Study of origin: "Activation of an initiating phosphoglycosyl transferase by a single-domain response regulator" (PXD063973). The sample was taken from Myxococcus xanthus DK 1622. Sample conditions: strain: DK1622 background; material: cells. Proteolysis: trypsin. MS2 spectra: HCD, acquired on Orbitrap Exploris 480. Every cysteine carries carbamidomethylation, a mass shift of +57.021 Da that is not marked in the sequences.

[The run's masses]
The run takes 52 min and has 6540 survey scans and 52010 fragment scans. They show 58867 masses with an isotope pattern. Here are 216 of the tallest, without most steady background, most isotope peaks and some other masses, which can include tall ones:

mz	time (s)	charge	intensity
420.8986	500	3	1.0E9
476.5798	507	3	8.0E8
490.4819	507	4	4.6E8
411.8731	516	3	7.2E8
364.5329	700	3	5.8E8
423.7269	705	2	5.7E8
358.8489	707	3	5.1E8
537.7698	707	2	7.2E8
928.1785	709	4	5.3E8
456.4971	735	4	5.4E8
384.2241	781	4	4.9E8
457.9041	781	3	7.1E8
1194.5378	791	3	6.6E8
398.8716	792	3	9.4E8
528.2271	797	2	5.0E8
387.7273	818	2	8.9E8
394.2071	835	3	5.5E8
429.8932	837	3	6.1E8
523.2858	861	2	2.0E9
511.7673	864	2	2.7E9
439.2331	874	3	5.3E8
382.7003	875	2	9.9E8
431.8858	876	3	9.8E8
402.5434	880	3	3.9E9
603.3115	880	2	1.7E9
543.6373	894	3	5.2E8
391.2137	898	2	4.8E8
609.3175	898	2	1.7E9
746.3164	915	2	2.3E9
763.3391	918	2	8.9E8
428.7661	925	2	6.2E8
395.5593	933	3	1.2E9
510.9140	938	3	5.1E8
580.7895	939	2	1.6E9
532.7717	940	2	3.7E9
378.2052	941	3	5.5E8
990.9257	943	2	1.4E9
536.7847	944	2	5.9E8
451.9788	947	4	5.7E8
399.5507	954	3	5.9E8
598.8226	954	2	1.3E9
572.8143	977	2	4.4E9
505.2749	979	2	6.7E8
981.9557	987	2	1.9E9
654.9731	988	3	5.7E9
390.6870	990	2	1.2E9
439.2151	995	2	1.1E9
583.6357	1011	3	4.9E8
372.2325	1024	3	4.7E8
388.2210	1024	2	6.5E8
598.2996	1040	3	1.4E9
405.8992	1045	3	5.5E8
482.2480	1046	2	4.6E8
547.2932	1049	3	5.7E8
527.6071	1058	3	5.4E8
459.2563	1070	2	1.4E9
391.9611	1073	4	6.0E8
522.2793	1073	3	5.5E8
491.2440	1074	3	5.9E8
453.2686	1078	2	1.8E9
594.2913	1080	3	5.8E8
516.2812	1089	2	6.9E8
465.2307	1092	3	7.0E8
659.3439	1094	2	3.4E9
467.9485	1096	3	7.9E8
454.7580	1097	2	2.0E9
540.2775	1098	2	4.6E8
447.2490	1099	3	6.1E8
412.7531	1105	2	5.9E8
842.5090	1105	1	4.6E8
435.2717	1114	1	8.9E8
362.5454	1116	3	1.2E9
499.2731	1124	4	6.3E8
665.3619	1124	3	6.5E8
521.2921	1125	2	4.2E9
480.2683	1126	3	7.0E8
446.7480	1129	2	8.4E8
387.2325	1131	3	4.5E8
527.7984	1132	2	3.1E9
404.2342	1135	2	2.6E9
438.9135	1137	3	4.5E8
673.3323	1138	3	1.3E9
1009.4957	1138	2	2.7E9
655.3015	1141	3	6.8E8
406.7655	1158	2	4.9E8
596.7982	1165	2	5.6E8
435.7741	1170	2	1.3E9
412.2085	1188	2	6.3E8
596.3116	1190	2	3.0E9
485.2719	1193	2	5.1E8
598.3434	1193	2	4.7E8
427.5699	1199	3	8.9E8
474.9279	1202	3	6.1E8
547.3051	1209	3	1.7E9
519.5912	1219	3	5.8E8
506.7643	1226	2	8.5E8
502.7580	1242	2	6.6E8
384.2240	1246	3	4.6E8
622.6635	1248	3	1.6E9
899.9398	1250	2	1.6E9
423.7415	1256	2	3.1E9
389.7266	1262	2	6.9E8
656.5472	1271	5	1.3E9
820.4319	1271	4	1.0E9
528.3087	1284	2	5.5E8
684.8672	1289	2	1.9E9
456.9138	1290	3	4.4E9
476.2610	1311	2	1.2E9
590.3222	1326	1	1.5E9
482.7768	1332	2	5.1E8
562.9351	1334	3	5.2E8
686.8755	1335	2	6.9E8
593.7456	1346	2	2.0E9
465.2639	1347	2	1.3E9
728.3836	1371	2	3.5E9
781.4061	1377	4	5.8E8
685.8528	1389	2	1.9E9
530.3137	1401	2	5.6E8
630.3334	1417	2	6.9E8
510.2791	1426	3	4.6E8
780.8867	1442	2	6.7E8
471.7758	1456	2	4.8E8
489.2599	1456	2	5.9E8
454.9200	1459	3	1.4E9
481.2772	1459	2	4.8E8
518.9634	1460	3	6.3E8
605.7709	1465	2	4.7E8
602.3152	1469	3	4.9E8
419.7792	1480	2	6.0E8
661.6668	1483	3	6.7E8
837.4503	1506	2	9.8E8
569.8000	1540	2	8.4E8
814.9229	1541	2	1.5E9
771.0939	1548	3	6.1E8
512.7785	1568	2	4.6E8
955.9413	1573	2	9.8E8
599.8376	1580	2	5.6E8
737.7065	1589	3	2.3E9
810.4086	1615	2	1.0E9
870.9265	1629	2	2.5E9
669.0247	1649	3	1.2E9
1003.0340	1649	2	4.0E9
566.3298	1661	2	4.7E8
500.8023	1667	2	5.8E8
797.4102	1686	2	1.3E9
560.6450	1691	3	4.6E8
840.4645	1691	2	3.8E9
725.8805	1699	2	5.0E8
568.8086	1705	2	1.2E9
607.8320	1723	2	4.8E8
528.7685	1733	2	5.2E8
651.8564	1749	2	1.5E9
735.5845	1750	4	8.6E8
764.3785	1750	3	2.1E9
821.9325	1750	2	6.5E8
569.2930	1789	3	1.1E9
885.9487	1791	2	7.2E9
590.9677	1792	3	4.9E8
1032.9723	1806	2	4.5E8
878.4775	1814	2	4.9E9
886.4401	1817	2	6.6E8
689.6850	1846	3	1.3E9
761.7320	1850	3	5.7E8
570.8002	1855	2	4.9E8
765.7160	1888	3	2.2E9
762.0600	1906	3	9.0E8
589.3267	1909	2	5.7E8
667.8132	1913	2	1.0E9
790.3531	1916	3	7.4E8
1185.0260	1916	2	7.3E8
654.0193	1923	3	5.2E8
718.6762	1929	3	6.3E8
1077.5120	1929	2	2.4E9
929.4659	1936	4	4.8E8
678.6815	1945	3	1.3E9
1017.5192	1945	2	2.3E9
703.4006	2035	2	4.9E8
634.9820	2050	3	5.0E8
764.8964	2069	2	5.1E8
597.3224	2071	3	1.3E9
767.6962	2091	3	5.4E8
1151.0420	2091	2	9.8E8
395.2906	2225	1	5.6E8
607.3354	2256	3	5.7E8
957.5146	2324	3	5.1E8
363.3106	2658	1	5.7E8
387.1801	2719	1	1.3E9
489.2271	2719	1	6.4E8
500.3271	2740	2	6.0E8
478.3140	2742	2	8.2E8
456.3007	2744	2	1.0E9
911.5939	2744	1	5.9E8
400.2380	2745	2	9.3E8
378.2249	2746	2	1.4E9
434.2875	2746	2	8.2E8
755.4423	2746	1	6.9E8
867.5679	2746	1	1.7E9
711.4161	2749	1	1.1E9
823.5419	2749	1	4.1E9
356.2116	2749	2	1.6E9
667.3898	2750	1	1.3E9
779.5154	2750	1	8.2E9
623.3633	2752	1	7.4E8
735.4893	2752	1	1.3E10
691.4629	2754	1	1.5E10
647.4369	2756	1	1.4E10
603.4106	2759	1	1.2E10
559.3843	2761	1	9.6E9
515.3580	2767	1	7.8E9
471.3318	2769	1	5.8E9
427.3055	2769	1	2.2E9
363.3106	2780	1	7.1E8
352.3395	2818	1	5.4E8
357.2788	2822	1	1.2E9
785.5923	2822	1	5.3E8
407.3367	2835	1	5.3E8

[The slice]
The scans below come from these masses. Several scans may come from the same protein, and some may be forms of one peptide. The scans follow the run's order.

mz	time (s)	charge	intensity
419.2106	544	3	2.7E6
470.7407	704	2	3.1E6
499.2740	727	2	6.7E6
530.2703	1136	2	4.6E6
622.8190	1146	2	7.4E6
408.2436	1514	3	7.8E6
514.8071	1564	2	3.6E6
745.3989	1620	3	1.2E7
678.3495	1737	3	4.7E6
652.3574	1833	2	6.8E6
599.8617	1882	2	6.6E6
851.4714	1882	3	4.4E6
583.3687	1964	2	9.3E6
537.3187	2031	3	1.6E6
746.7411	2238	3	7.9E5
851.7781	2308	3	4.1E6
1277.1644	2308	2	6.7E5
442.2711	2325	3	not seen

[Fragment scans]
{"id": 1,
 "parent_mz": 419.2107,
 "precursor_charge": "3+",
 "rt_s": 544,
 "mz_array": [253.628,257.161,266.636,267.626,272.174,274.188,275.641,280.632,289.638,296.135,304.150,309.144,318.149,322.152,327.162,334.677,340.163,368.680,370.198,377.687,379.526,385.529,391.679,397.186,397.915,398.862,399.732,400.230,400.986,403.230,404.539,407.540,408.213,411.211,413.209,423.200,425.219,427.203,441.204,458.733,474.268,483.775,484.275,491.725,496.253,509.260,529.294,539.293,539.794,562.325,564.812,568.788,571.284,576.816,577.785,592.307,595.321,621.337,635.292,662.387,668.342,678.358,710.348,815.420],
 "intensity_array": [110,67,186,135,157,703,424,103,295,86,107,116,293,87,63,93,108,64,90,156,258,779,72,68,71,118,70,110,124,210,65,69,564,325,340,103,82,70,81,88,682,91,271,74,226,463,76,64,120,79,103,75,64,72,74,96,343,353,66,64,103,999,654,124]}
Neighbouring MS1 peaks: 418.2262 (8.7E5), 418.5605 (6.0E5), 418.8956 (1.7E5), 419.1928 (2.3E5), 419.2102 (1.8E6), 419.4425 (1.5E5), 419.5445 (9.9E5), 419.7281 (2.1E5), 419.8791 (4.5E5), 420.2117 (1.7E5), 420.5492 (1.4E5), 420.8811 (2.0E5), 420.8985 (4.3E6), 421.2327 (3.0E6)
Likeliest peptide: THTTHGFAEVR
ID confidence: 0.99
Source protein: General secretion pathway protein L (MXAN_2504, Q1D9F0)
Fragment ions:
| m/z | ion |
|---|---|
| 257.161 | y2-NH3 |
| 274.188 | y2 |
| 280.632 | b5-H2O^2 |
| 289.638 | b5^2 |
| 296.135 | int. THG |
| 309.144 | b6-H2O^2 |
| 318.149 | b6^2 |
| 322.152 | b3-H2O |
| 340.163 | b3 |
| 385.529 | y10^3 |
| 391.679 | b7^2 |
| 397.186 | int. TTHG |
| 403.230 | y3 |
| 408.213 | y7^2 |
| 413.209 | prec-H2O^3 |
| 423.200 | b4-H2O |
| 427.203 | b8^2 |
| 458.733 | y8^2 |
| 474.268 | y4 |
| 491.725 | b9^2 |
| 509.260 | y9^2 |
| 568.788 | y10-H2O^2 |
| 577.785 | y10^2 |
| 621.337 | y5 |
| 635.292 | b6 |
| 678.358 | y6 |
| 815.420 | y7 |

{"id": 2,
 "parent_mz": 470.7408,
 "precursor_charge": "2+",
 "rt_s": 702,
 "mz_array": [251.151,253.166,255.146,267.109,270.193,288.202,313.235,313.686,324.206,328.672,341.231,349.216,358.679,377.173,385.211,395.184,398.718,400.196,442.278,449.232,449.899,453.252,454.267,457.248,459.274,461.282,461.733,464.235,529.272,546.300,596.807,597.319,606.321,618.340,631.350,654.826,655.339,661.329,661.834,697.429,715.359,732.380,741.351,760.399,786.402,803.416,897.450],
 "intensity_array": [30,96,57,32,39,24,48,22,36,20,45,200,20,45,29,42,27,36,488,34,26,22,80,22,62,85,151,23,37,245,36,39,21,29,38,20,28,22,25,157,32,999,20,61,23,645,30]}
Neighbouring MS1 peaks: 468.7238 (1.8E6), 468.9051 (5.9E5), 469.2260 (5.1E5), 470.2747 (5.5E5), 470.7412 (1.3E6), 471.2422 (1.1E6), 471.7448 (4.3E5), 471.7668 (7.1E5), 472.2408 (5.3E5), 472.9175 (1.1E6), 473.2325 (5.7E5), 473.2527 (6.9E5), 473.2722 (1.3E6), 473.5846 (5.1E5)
Likeliest peptide: HAWSGNIR
ID confidence: 0.98
Source protein: Sigma-54 dependent transcriptional regulator, Fis family (MXAN_5048, Q1D2C0)
Fragment ions:
| m/z | ion |
|---|---|
| 270.193 | y2-H2O |
| 288.202 | y2 |
| 377.173 | b3-H2O |
| 395.184 | b3 |
| 459.274 | y4 |
| 461.733 | prec-H2O^2 |
| 529.272 | y5-NH3 |
| 546.300 | y5 |
| 715.359 | y6-NH3 |
| 732.380 | y6 |
| 803.416 | y7 |

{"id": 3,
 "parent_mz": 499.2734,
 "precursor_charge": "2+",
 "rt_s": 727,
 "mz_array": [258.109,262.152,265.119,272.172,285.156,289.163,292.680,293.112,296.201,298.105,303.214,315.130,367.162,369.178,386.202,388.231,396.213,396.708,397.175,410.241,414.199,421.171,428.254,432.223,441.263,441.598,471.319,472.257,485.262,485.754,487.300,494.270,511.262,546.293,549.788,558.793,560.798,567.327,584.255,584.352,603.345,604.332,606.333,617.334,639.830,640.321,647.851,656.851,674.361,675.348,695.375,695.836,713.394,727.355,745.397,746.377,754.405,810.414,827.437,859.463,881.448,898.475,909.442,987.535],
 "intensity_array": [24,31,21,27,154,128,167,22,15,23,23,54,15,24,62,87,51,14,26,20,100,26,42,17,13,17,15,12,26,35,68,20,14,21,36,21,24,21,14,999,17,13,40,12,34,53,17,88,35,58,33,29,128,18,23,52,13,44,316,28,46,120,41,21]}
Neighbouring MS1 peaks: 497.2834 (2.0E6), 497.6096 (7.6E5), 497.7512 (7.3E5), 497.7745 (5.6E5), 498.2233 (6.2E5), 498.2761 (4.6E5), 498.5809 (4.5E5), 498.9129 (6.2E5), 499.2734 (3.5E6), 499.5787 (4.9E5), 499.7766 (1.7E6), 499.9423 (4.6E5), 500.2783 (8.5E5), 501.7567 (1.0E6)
Likeliest peptide: VANEPVVGGR
ID confidence: 0.99
Source protein: Sigma-54 dependent transcriptional regulator, Fis family (MXAN_5048, Q1D2C0)
Fragment ions:
| m/z | ion |
|---|---|
| 285.156 | b3 |
| 289.163 | y3 |
| 292.680 | y6^2 |
| 315.130 | int. ANE |
| 386.202 | a4 |
| 388.231 | y4 |
| 397.175 | b4-NH3 |
| 410.241 | int. PVVGG |
| 414.199 | b4 |
| 487.300 | y5 |
| 567.327 | y6-NH3 |
| 584.352 | y6 |
| 713.394 | y7 |
| 810.414 | y8-NH3 |
| 827.437 | y8 |
| 881.448 | y9-NH3 |
| 898.475 | y9 |

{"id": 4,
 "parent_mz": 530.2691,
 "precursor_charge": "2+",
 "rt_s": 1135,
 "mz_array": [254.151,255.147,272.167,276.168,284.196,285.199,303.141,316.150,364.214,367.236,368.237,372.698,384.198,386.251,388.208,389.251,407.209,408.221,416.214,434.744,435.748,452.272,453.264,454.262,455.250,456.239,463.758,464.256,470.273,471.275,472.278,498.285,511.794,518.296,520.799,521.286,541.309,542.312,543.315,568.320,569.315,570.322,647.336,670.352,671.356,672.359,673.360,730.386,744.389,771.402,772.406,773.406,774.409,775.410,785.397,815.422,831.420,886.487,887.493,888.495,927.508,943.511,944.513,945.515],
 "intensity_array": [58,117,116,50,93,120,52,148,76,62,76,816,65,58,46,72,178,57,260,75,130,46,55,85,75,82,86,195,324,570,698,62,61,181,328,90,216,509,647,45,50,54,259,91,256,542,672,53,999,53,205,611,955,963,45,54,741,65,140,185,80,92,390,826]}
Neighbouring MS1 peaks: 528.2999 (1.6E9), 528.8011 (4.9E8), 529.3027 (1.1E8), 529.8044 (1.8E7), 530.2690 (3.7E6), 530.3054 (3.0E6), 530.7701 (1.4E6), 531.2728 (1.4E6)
Likeliest peptide: DLSPEEITR
ID confidence: 0.99
Source protein: Sigma-54 dependent transcriptional regulator, Fis family (MXAN_5048, Q1D2C0)
Fragment ions:
| m/z | ion |
|---|---|
| 276.168 | y2 |
| 316.150 | b3 |
| 372.698 | y6^2 |
| 389.251 | y3 |
| 407.209 | y7-H2O^2 |
| 416.214 | y7^2 |
| 518.296 | y4 |
| 647.336 | y5 |
| 744.389 | y6 |
| 831.420 | y7 |
| 944.513 | y8 |

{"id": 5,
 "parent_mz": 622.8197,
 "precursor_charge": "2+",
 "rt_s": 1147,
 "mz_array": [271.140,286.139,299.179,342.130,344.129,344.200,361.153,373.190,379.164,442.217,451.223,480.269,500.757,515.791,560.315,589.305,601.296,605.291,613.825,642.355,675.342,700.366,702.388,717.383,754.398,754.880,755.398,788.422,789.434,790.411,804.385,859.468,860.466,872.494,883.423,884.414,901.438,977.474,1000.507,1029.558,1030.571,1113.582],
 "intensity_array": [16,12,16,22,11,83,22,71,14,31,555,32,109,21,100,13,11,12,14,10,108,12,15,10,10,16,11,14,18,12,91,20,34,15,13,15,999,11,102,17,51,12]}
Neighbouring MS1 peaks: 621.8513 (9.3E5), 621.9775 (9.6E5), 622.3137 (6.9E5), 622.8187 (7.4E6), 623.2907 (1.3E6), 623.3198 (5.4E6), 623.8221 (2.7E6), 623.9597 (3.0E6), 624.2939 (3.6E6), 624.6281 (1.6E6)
Likeliest peptide: MLVPEDGTQVR
ID confidence: 0.99
Source protein: Sigma-54 dependent transcriptional regulator, Fis family (MXAN_5048, Q1D2C0)
Fragment ions:
| m/z | ion |
|---|---|
| 342.130 | int. PED |
| 344.200 | b3 |
| 442.217 | y8-H2O^2 |
| 451.223 | y8^2 |
| 500.757 | y9^2 |
| 560.315 | y5 |
| 675.342 | y6 |
| 804.385 | y7 |
| 883.423 | y8-H2O |
| 884.414 | y8-NH3 |
| 901.438 | y8 |
| 1000.507 | y9 |
| 1113.582 | y10 |

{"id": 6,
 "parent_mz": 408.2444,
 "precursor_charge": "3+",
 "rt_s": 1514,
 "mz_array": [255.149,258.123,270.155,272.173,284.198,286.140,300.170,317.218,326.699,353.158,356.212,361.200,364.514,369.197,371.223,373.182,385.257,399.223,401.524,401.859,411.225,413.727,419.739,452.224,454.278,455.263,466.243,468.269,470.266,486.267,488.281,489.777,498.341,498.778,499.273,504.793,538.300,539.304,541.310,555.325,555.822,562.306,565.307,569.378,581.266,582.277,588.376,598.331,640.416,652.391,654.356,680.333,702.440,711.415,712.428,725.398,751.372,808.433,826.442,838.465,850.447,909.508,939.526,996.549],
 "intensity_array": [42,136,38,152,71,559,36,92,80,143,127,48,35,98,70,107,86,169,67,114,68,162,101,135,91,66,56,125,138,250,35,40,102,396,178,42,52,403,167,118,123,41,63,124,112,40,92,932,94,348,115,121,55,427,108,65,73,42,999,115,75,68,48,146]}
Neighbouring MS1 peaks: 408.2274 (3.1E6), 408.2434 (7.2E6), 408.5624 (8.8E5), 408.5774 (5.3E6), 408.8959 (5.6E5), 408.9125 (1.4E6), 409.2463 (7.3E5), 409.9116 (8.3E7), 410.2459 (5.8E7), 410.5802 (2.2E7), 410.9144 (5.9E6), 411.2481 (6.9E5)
Likeliest peptide: ILGLDLGSHAVK
ID confidence: 0.99
Source protein: General secretion pathway protein L (MXAN_2504, Q1D9F0)
Fragment ions:
| m/z | ion |
|---|---|
| 284.198 | b3 |
| 286.140 | int. GLD |
| 317.218 | y3 |
| 353.158 | int. GSHA |
| 356.212 | y7^2 |
| 399.223 | int. LGLD |
| 413.727 | y8^2 |
| 454.278 | y4 |
| 470.266 | y9^2 |
| 489.777 | y10-H2O^2 |
| 498.778 | y10^2 |
| 541.310 | y5 |
| 555.325 | y11^2 |
| 555.822 | y11^2+i |
| 598.331 | y6 |
| 711.415 | y7 |
| 808.433 | y8-H2O |
| 826.442 | y8 |
| 939.526 | y9 |
| 996.549 | y10 |
Likely co-fragmented peptide: VDVAWLAVHGR/3 at m/z 408.23, with y3 369.197, y4 468.269, y5 539.304, y6 652.391, y7 838.465, y8 909.508

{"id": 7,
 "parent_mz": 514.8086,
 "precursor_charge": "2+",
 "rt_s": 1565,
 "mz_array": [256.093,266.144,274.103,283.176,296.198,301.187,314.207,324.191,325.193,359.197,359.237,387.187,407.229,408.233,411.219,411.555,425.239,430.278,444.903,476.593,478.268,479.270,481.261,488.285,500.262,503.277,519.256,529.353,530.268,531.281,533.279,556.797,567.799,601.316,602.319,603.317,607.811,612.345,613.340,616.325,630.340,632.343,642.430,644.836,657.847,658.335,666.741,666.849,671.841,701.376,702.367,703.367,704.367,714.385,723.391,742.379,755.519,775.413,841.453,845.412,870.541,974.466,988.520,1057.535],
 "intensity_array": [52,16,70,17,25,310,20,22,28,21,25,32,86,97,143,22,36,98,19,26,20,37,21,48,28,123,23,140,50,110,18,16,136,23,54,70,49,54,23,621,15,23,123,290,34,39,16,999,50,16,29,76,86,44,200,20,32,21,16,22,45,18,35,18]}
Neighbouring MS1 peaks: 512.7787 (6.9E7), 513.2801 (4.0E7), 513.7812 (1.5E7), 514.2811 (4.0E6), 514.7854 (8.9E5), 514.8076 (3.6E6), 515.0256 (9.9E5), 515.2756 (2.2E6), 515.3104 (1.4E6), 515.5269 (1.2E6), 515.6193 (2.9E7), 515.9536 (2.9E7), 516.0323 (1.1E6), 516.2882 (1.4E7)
Likeliest peptide: ASDLLVGVVR
ID confidence: 0.90
Source protein: General secretion pathway protein L (MXAN_2504, Q1D9F0)
Fragment ions:
| m/z | ion |
|---|---|
| 256.093 | b3-H2O |
| 274.103 | b3 |
| 387.187 | b4 |
| 430.278 | y4 |
| 529.353 | y5 |
| 642.430 | y6 |
| 755.519 | y7 |
| 870.541 | y8 |
Likely co-fragmented peptide: KFDAGIAEIISHYPPDRK/4 at m/z 515.03, with b5 519.256, y5 612.345, b6 632.343, y6 775.413

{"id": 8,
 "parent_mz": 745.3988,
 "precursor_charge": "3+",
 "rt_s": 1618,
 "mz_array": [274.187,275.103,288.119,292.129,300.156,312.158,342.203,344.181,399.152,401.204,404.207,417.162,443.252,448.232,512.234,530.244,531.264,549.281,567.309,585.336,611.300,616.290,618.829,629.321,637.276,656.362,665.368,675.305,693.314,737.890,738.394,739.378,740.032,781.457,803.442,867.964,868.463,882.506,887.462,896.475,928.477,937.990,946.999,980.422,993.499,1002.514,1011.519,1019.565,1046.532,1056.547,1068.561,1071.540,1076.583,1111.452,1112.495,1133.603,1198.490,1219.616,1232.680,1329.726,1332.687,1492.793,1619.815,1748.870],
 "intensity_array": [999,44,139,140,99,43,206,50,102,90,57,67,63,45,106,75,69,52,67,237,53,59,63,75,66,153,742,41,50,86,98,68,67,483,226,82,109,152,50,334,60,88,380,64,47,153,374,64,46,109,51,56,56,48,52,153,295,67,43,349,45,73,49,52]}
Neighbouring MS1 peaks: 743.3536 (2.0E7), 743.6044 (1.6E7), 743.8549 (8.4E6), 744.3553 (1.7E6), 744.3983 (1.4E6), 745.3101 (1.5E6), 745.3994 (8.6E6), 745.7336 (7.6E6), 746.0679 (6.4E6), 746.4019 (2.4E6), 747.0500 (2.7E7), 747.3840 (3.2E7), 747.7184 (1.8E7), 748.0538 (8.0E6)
Likeliest peptide: VLETGEIYPVGGHTPVPVDVR
ID confidence: 0.99
Source protein: Sigma-54 dependent transcriptional regulator, Fis family (MXAN_5048, Q1D2C0)
Fragment ions:
| m/z | ion |
|---|---|
| 274.187 | y2 |
| 288.119 | int. ETG |
| 300.156 | int. GEI |
| 312.158 | int. PVD |
| 342.203 | b3 |
| 344.181 | int. LET |
| 401.204 | int. LETG |
| 417.162 | int. ETGE |
| 443.252 | b4 |
| 448.232 | int. PVGGH |
| 549.281 | int. PVGGHT |
| 567.309 | y11^2 |
| 585.336 | y5 |
| 611.300 | b6-H2O |
| 629.321 | b6 |
| 656.362 | y13-H2O^2 |
| 665.368 | y13^2 |
| 737.890 | y14-H2O^2 |
| 738.394 | y14-NH3^2 |
| 781.457 | y7 |
| 803.442 | y15^2 |
| 867.964 | y16^2 |
| 868.463 | y16^2+i |
| 882.506 | y8 |
| 896.475 | y17^2 |
| 937.990 | y18-H2O^2 |
| 946.999 | y18^2 |
| 1002.514 | b9 |
| 1011.519 | y19^2 |
| 1019.565 | y9 |
| 1076.583 | y10 |
| 1133.603 | y11 |
| 1232.680 | y12 |
| 1329.726 | y13 |
| 1492.793 | y14 |
Likely co-fragmented peptide: YQSMDEVMEAMR/2 at m/z 745.31, with b2 292.129, y5 637.276, y8 980.422, y9 1111.452, y10 1198.490

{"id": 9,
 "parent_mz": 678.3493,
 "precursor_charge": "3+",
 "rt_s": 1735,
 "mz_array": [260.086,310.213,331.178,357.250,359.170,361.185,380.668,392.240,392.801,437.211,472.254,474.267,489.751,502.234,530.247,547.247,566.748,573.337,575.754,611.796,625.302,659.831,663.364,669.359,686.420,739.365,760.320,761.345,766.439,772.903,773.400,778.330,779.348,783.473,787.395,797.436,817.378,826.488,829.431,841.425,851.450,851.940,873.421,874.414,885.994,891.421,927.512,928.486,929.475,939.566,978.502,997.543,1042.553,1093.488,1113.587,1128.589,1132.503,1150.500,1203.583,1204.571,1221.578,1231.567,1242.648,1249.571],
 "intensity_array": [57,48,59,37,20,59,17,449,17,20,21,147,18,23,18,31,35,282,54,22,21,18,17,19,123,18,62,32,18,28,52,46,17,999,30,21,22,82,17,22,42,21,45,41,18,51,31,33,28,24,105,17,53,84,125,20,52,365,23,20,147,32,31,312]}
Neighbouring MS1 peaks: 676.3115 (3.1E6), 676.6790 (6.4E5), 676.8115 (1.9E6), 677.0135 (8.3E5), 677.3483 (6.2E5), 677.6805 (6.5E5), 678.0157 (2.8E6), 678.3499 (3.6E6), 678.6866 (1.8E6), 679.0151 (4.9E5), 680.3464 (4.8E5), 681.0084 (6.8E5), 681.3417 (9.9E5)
Likeliest peptide: EFSREELSDGVPLVLADR selected as M+1
ID confidence: 0.99
Source protein: Sigma-54 dependent transcriptional regulator, Fis family (MXAN_5048, Q1D2C0)
Fragment ions:
| m/z | ion |
|---|---|
| 260.086 | int. SDG |
| 310.213 | int. VPL |
| 361.185 | y3 |
| 380.668 | b6-H2O^2 |
| 392.240 | y7^2 |
| 437.211 | b7-H2O^2 |
| 474.267 | y4 |
| 547.247 | b9^2 |
| 566.748 | b10-H2O^2 |
| 573.337 | y5 |
| 575.754 | b10^2 |
| 686.420 | y6 |
| 760.320 | b6-H2O |
| 766.439 | y7-NH3 |
| 778.330 | b6 |
| 783.473 | y7 |
| 891.421 | b7 |
| 939.566 | y9 |
| 1093.488 | b9 |
| 1150.500 | b10 |
| 1221.578 | a11 |
| 1231.567 | b11-H2O |
| 1249.571 | b11 |

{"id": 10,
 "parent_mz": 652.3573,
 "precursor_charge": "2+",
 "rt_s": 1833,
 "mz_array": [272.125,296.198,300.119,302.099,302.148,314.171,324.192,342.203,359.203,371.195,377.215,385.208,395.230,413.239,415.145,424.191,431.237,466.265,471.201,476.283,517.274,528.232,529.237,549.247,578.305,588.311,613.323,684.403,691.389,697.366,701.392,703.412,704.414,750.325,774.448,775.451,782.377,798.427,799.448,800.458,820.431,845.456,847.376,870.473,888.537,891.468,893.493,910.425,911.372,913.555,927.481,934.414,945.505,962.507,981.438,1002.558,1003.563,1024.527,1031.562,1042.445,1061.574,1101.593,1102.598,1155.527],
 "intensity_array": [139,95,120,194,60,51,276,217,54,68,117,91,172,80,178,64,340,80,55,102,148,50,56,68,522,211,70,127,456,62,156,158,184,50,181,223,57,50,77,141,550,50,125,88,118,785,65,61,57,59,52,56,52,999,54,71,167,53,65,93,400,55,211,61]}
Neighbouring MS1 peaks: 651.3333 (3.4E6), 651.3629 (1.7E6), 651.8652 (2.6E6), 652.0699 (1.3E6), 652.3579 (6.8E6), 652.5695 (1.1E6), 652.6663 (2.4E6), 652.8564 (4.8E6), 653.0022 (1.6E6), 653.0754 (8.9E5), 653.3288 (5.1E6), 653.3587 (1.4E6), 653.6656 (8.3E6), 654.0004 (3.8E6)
Likeliest peptide: ELVAAELFGAQR
ID confidence: 0.90
Source protein: Sigma-54 dependent transcriptional regulator, Fis family (MXAN_5048, Q1D2C0)
Fragment ions:
| m/z | ion |
|---|---|
| 272.125 | int. AAE |
| 314.171 | int. AEL |
| 324.192 | b3-H2O |
| 342.203 | b3 |
| 371.195 | int. VAAE |
| 385.208 | int. AAEL |
| 395.230 | b4-H2O |
| 413.239 | b4 |
| 431.237 | y4 |
| 466.265 | b5-H2O |
| 578.305 | y5 |
| 613.323 | b6 |
| 691.389 | y6 |
| 820.431 | y7 |
| 891.468 | y8 |
| 962.507 | y9 |
| 1061.574 | y10 |
Likely co-fragmented peptide: MHMNADQTLLVLASASPR/3 at m/z 652.33, with y3 359.203, y5 517.274, y6 588.311, y7 701.392, y8 800.458, b9 1042.445, b10 1155.527

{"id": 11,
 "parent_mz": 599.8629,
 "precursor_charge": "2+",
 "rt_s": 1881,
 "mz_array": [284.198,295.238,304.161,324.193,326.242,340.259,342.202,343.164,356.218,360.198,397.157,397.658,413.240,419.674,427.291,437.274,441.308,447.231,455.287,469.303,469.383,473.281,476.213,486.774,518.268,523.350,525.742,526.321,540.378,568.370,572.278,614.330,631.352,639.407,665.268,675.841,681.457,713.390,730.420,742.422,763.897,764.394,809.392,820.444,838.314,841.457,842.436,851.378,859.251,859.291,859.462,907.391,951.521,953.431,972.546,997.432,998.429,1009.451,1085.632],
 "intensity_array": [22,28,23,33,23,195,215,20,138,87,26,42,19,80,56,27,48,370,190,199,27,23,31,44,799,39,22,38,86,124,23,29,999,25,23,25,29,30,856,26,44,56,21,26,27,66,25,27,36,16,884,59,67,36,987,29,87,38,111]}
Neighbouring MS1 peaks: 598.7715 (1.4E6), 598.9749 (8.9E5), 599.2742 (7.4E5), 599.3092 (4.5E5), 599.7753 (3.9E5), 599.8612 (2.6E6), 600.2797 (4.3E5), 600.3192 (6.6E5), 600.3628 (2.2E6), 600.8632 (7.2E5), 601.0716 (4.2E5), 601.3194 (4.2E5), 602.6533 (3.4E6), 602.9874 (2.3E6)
Likeliest peptide: LLLEVLASQGR
ID confidence: 0.99
Source protein: Sigma-54 dependent transcriptional regulator, Fis family (MXAN_5048, Q1D2C0)
Fragment ions:
| m/z | ion |
|---|---|
| 284.198 | int. VLA |
| 324.193 | int. LEV-H2O |
| 340.259 | b3 |
| 342.202 | int. LEV |
| 356.218 | int. LLE |
| 360.198 | y3 |
| 413.240 | int. EVLA |
| 441.308 | a4 |
| 447.231 | y4 |
| 455.287 | int. LLEV |
| 469.303 | b4 |
| 486.774 | y9^2 |
| 518.268 | y5 |
| 540.378 | a5 |
| 568.370 | b5 |
| 614.330 | y6-NH3 |
| 631.352 | y6 |
| 681.457 | b6 |
| 713.390 | y7-NH3 |
| 730.420 | y7 |
| 841.457 | y8-H2O |
| 842.436 | y8-NH3 |
| 859.462 | y8 |
| 972.546 | y9 |
| 1085.632 | y10 |

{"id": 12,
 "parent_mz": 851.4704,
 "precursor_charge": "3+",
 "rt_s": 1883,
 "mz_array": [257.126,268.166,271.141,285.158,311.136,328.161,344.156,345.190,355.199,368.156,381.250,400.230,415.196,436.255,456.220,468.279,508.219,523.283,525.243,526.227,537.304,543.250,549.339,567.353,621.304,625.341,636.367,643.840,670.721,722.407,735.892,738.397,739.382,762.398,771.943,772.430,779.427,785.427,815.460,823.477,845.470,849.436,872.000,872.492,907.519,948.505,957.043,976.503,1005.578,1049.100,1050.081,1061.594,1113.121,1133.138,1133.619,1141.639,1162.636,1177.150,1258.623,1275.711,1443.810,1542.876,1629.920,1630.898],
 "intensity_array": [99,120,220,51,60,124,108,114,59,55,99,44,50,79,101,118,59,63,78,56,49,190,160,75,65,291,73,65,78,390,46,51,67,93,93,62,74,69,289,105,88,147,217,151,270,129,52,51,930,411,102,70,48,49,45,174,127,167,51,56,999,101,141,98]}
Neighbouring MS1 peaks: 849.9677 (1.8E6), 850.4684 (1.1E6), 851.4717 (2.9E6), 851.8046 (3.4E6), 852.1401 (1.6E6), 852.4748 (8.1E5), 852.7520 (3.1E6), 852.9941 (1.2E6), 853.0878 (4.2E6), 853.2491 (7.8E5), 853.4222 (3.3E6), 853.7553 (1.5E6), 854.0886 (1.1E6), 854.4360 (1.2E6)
Likeliest peptide: AQAGQSPVALSVPALTIVSHPQPQR
ID confidence: 0.99
Source protein: Sigma-54 dependent transcriptional regulator, Fis family (MXAN_5048, Q1D2C0)
Fragment ions:
| m/z | ion |
|---|---|
| 257.126 | int. QAG |
| 268.166 | int. PVA |
| 271.141 | b3 |
| 311.136 | b4-NH3 |
| 328.161 | b4 |
| 344.156 | int. AGQS |
| 355.199 | int. SPVA |
| 381.250 | int. PVAL |
| 400.230 | y3 |
| 456.220 | b5 |
| 468.279 | int. PVALS |
| 525.243 | b6-H2O |
| 526.227 | b6-NH3 |
| 543.250 | b6 |
| 567.353 | int. PVALSV |
| 625.341 | y5 |
| 722.407 | y13^2 |
| 739.382 | b8 |
| 762.398 | y6 |
| 771.943 | y14^2 |
| 815.460 | y15^2 |
| 845.470 | prec-H2O^3 |
| 849.436 | y7 |
| 872.000 | y16^2 |
| 907.519 | y17^2 |
| 948.505 | y8 |
| 957.043 | y18^2 |
| 1005.578 | y19^2 |
| 1049.100 | y20^2 |
| 1061.594 | y9 |
| 1113.121 | y21^2 |
| 1133.138 | y22-NH3^2 |
| 1141.639 | y22^2 |
| 1162.636 | y10 |
| 1177.150 | y23^2 |
| 1275.711 | y11 |
| 1443.810 | y13 |
| 1542.876 | y14 |
| 1629.920 | y15 |

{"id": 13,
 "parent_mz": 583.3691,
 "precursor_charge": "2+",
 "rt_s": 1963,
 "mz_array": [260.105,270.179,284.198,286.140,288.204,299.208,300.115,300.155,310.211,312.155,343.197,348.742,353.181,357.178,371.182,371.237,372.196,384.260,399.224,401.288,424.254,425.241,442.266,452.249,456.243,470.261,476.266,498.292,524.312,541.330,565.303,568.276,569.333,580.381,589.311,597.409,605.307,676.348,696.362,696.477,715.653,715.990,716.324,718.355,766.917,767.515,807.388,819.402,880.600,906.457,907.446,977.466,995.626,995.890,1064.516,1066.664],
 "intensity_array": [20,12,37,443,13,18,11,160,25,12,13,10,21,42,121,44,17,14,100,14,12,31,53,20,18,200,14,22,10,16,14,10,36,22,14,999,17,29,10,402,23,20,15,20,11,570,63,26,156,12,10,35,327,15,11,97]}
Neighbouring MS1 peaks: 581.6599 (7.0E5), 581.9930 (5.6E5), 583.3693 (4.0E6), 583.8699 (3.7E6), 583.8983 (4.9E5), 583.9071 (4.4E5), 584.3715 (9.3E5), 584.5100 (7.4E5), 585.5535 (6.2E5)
Likeliest peptide: VADLAVPVLIR
ID confidence: 0.99
Source protein: Sigma-54 dependent transcriptional regulator, Fis family (MXAN_5048, Q1D2C0)
Fragment ions:
| m/z | ion |
|---|---|
| 284.198 | int. LAV |
| 286.140 | b3 |
| 288.204 | y2 |
| 299.208 | y5^2 |
| 300.155 | int. ADL |
| 310.211 | int. PVL |
| 348.742 | y6^2 |
| 384.260 | y7^2 |
| 399.224 | b4 |
| 401.288 | y3 |
| 442.266 | a5 |
| 452.249 | b5-H2O |
| 470.261 | b5 |
| 569.333 | b6 |
| 580.381 | y5-NH3 |
| 597.409 | y5 |
| 696.477 | y6 |
| 767.515 | y7 |
| 880.600 | y8 |
| 995.626 | y9 |
| 1066.664 | y10 |

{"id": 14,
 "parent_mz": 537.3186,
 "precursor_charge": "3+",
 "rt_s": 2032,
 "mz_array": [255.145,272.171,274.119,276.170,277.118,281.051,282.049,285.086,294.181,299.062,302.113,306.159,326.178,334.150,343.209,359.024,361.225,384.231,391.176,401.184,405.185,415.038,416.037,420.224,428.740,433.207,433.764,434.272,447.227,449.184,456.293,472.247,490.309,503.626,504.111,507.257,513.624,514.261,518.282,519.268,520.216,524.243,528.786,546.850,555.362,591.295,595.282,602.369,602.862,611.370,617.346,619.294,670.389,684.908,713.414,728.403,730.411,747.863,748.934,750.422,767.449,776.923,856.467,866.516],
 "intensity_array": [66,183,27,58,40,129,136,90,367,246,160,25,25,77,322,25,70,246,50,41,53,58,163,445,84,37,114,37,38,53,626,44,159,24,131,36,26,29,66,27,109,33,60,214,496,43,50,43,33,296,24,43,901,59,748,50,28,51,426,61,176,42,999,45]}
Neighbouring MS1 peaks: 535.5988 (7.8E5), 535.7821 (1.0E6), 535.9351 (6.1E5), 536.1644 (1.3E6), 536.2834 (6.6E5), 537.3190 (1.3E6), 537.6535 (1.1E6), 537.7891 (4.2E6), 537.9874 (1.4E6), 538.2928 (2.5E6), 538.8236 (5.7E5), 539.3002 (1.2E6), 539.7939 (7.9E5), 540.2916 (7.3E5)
Likeliest peptide: LAGFEILVPPLRER
ID confidence: 0.99
Source protein: Sigma-54 dependent transcriptional regulator, Fis family (MXAN_5048, Q1D2C0)
Fragment ions:
| m/z | ion |
|---|---|
| 294.181 | int. VPP |
| 384.231 | y6^2 |
| 433.764 | y7^2 |
| 447.227 | int. GFEI |
| 490.309 | y8^2 |
| 546.850 | y9^2 |
| 602.369 | y10-H2O^2 |
| 602.862 | y10-NH3^2 |
| 611.370 | y10^2 |
| 670.389 | y5 |
| 684.908 | y11^2 |
| 713.414 | y12^2 |
| 748.934 | y13^2 |
| 750.422 | y6-NH3 |
| 767.449 | y6 |
| 866.516 | y7 |
Likely co-fragmented peptide: AFWDVLAPR/2 at m/z 537.79, with y2 272.171, y3 343.209, y4 456.293, b4 520.216, y5 555.362, y7 856.467

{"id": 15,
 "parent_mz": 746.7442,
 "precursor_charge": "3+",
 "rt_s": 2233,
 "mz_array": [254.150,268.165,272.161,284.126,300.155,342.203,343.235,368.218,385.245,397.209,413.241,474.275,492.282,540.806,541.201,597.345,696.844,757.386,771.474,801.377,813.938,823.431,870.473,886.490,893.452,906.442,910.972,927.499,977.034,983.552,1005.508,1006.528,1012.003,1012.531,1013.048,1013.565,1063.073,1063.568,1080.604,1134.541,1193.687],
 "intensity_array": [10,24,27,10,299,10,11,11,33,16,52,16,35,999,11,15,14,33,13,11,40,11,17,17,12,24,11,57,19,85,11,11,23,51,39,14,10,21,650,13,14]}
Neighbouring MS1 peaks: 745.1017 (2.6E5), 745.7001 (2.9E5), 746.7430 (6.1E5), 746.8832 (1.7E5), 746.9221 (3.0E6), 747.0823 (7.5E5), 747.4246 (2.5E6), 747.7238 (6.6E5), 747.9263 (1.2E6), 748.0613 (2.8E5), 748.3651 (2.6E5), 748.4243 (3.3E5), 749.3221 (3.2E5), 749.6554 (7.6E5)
Likeliest peptide: LTAVNLLAEVTGRVPDDMPVK
ID confidence: 0.90
Source protein: General secretion pathway protein L (MXAN_2504, Q1D9F0)
Fragment ions:
| m/z | ion |
|---|---|
| 268.165 | b3-H2O |
| 343.235 | y3 |
| 385.245 | b4 |
| 474.275 | y4 |
| 757.386 | y14^2 |
| 801.377 | y7 |
| 813.938 | y15^2 |
| 870.473 | y16^2 |
| 927.499 | y17^2 |
| 977.034 | y18^2 |
| 1012.531 | y19^2 |
| 1063.073 | y20^2 |
| 1063.568 | y20^2+i |
Likely co-fragmented peptide: ADLLPPDEVAALLR/2 at m/z 746.92, with b3 300.155, b4 413.241, y7 771.474, y9 983.552, y10 1080.604, y11 1193.687

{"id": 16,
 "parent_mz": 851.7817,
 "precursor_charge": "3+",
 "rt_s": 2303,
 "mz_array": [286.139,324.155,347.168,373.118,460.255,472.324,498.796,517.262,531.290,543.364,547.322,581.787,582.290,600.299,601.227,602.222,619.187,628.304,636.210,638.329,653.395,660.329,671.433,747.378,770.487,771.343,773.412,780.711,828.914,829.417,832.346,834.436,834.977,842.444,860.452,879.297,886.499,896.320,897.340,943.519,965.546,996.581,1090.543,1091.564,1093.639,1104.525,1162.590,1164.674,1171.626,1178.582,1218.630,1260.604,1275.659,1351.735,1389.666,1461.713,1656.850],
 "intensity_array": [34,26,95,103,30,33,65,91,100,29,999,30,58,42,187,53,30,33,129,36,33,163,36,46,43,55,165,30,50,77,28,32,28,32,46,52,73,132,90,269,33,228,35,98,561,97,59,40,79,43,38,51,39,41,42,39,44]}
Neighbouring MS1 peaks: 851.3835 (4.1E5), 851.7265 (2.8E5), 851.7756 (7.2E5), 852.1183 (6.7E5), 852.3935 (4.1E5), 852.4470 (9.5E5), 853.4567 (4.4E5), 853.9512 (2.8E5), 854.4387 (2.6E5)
Likeliest peptide: AAEGGTLFLDEVGEAPPEVQAALLR
ID confidence: 0.99
Source protein: Sigma-54 dependent transcriptional regulator, Fis family (MXAN_5048, Q1D2C0)
Fragment ions:
| m/z | ion |
|---|---|
| 286.139 | int. EVG |
| 324.155 | int. PPE |
| 472.324 | y4 |
| 498.796 | y9^2 |
| 543.364 | y5 |
| 547.322 | y10^2 |
| 582.290 | b7-H2O |
| 600.299 | b7 |
| 770.487 | y7 |
| 842.444 | b9-H2O |
| 860.452 | b9 |
| 996.581 | y9 |
| 1093.639 | y10 |
| 1104.525 | b11 |
| 1164.674 | y11 |
| 1260.604 | b13 |
| 1389.666 | b14 |
Likely co-fragmented peptide: M[+15.9949]VCDNPYPCDLDLGLIEAIGDR/3 at m/z 851.39, with y3 347.168, y4 460.255, y5 531.290, b5 636.210, y6 660.329, y7 773.412, y8 886.499, y9 943.519, y11 1171.626

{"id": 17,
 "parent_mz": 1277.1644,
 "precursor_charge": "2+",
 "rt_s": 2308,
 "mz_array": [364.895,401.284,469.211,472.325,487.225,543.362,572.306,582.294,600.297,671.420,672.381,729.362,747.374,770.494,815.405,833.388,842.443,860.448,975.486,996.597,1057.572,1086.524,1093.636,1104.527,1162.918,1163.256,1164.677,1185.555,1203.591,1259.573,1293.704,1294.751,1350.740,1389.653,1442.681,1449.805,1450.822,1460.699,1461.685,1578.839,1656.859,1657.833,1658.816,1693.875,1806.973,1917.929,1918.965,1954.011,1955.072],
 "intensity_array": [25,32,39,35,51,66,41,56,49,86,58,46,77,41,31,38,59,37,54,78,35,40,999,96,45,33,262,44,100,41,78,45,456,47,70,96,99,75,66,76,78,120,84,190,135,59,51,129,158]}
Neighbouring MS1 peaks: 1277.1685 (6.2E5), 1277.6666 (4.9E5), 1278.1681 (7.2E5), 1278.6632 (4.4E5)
The same neutral mass as scan 16, in a different charge state and at about the same time. Recurring here: that scan's b11, b14, y4, y5, y7, y9, y10 and y11.
Likeliest peptide: AAEGGTLFLDEVGEAPPEVQAALLR
ID confidence: 0.99
Source protein: Sigma-54 dependent transcriptional regulator, Fis family (MXAN_5048, Q1D2C0)
Fragment ions:
| m/z | ion |
|---|---|
| 401.284 | y3 |
| 469.211 | b6-H2O |
| 472.325 | y4 |
| 543.362 | y5 |
| 572.306 | a7 |
| 582.294 | b7-H2O |
| 600.297 | b7 |
| 671.420 | y6 |
| 729.362 | b8-H2O |
| 747.374 | b8 |
| 770.494 | y7 |
| 842.443 | b9-H2O |
| 860.448 | b9 |
| 975.486 | b10 |
| 996.597 | y9 |
| 1086.524 | b11-H2O |
| 1093.636 | y10 |
| 1104.527 | b11 |
| 1164.677 | y11 |
| 1185.555 | b12-H2O |
| 1203.591 | b12 |
| 1293.704 | y12 |
| 1350.740 | y13 |
| 1389.653 | b14 |
| 1442.681 | b15-H2O |
| 1449.805 | y14 |
| 1460.699 | b15 |
| 1578.839 | y15 |
| 1693.875 | y16 |
| 1806.973 | y17 |
| 1954.011 | y18 |

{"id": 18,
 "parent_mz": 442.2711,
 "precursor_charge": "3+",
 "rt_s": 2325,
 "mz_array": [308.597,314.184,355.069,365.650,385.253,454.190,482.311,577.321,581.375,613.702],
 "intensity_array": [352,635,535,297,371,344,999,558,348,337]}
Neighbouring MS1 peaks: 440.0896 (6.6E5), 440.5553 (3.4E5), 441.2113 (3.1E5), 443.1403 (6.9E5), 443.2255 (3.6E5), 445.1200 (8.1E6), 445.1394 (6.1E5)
Against scan 14, this peptide measures about 285.14 Da lighter. Moved by the same mass: that scan's y5 to 385.253 (y3 here), y6 to 482.311 (y4 here), y7 to 581.375 (y5 here).
Likeliest peptide: LAGFEILVPPLR
ID confidence: 0.90
Source protein: Sigma-54 dependent transcriptional regulator, Fis family (MXAN_5048, Q1D2C0)
Fragment ions:
| m/z | ion |
|---|---|
| 385.253 | y3 |
| 482.311 | y4 |
| 581.375 | y5 |

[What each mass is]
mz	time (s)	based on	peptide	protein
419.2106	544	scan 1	THTTHGFAEVR	General secretion pathway protein L (Q1D9F0)
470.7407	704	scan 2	HAWSGNIR	Sigma-54 dependent transcriptional regulator, Fis family (Q1D2C0)
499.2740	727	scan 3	VANEPVVGGR	Sigma-54 dependent transcriptional regulator, Fis family (Q1D2C0)
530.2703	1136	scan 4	DLSPEEITR	Sigma-54 dependent transcriptional regulator, Fis family (Q1D2C0)
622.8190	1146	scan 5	MLVPEDGTQVR	Sigma-54 dependent transcriptional regulator, Fis family (Q1D2C0)
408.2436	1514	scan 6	ILGLDLGSHAVK	General secretion pathway protein L (Q1D9F0)
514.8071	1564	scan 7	ASDLLVGVVR	General secretion pathway protein L (Q1D9F0)
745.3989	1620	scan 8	VLETGEIYPVGGHTPVPVDVR	Sigma-54 dependent transcriptional regulator, Fis family (Q1D2C0)
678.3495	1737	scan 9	EFSREELSDGVPLVLADR selected as M+1	Sigma-54 dependent transcriptional regulator, Fis family (Q1D2C0)
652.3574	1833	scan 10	ELVAAELFGAQR	Sigma-54 dependent transcriptional regulator, Fis family (Q1D2C0)
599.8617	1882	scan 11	LLLEVLASQGR	Sigma-54 dependent transcriptional regulator, Fis family (Q1D2C0)
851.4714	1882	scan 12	AQAGQSPVALSVPALTIVSHPQPQR	Sigma-54 dependent transcriptional regulator, Fis family (Q1D2C0)
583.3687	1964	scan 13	VADLAVPVLIR	Sigma-54 dependent transcriptional regulator, Fis family (Q1D2C0)
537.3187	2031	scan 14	LAGFEILVPPLRER	Sigma-54 dependent transcriptional regulator, Fis family (Q1D2C0)
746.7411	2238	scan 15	LTAVNLLAEVTGRVPDDMPVK	General secretion pathway protein L (Q1D9F0)
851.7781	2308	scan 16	AAEGGTLFLDEVGEAPPEVQAALLR	Sigma-54 dependent transcriptional regulator, Fis family (Q1D2C0)
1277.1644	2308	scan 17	AAEGGTLFLDEVGEAPPEVQAALLR	Sigma-54 dependent transcriptional regulator, Fis family (Q1D2C0)
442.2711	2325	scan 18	LAGFEILVPPLR	Sigma-54 dependent transcriptional regulator, Fis family (Q1D2C0)

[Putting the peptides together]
- Scans 1, 6, 7 and 15: 4 peptides of General secretion pathway protein L (MXAN_2504, Q1D9F0). These scans cover residues 4-15, 25-35, 126-135 and 442-462 of its 533 residues.
- Scans 2, 3, 4, 5, 8, 9, 10, 11, 12, 13, 14, 16, 17 and 18: 13 peptides of Sigma-54 dependent transcriptional regulator, Fis family (MXAN_5048, Q1D2C0). These scans cover residues 8-32, 37-47, 91-129, 167-177, 213-224, 240-285, 311-324, 371-378 and 486-494 of its 529 residues.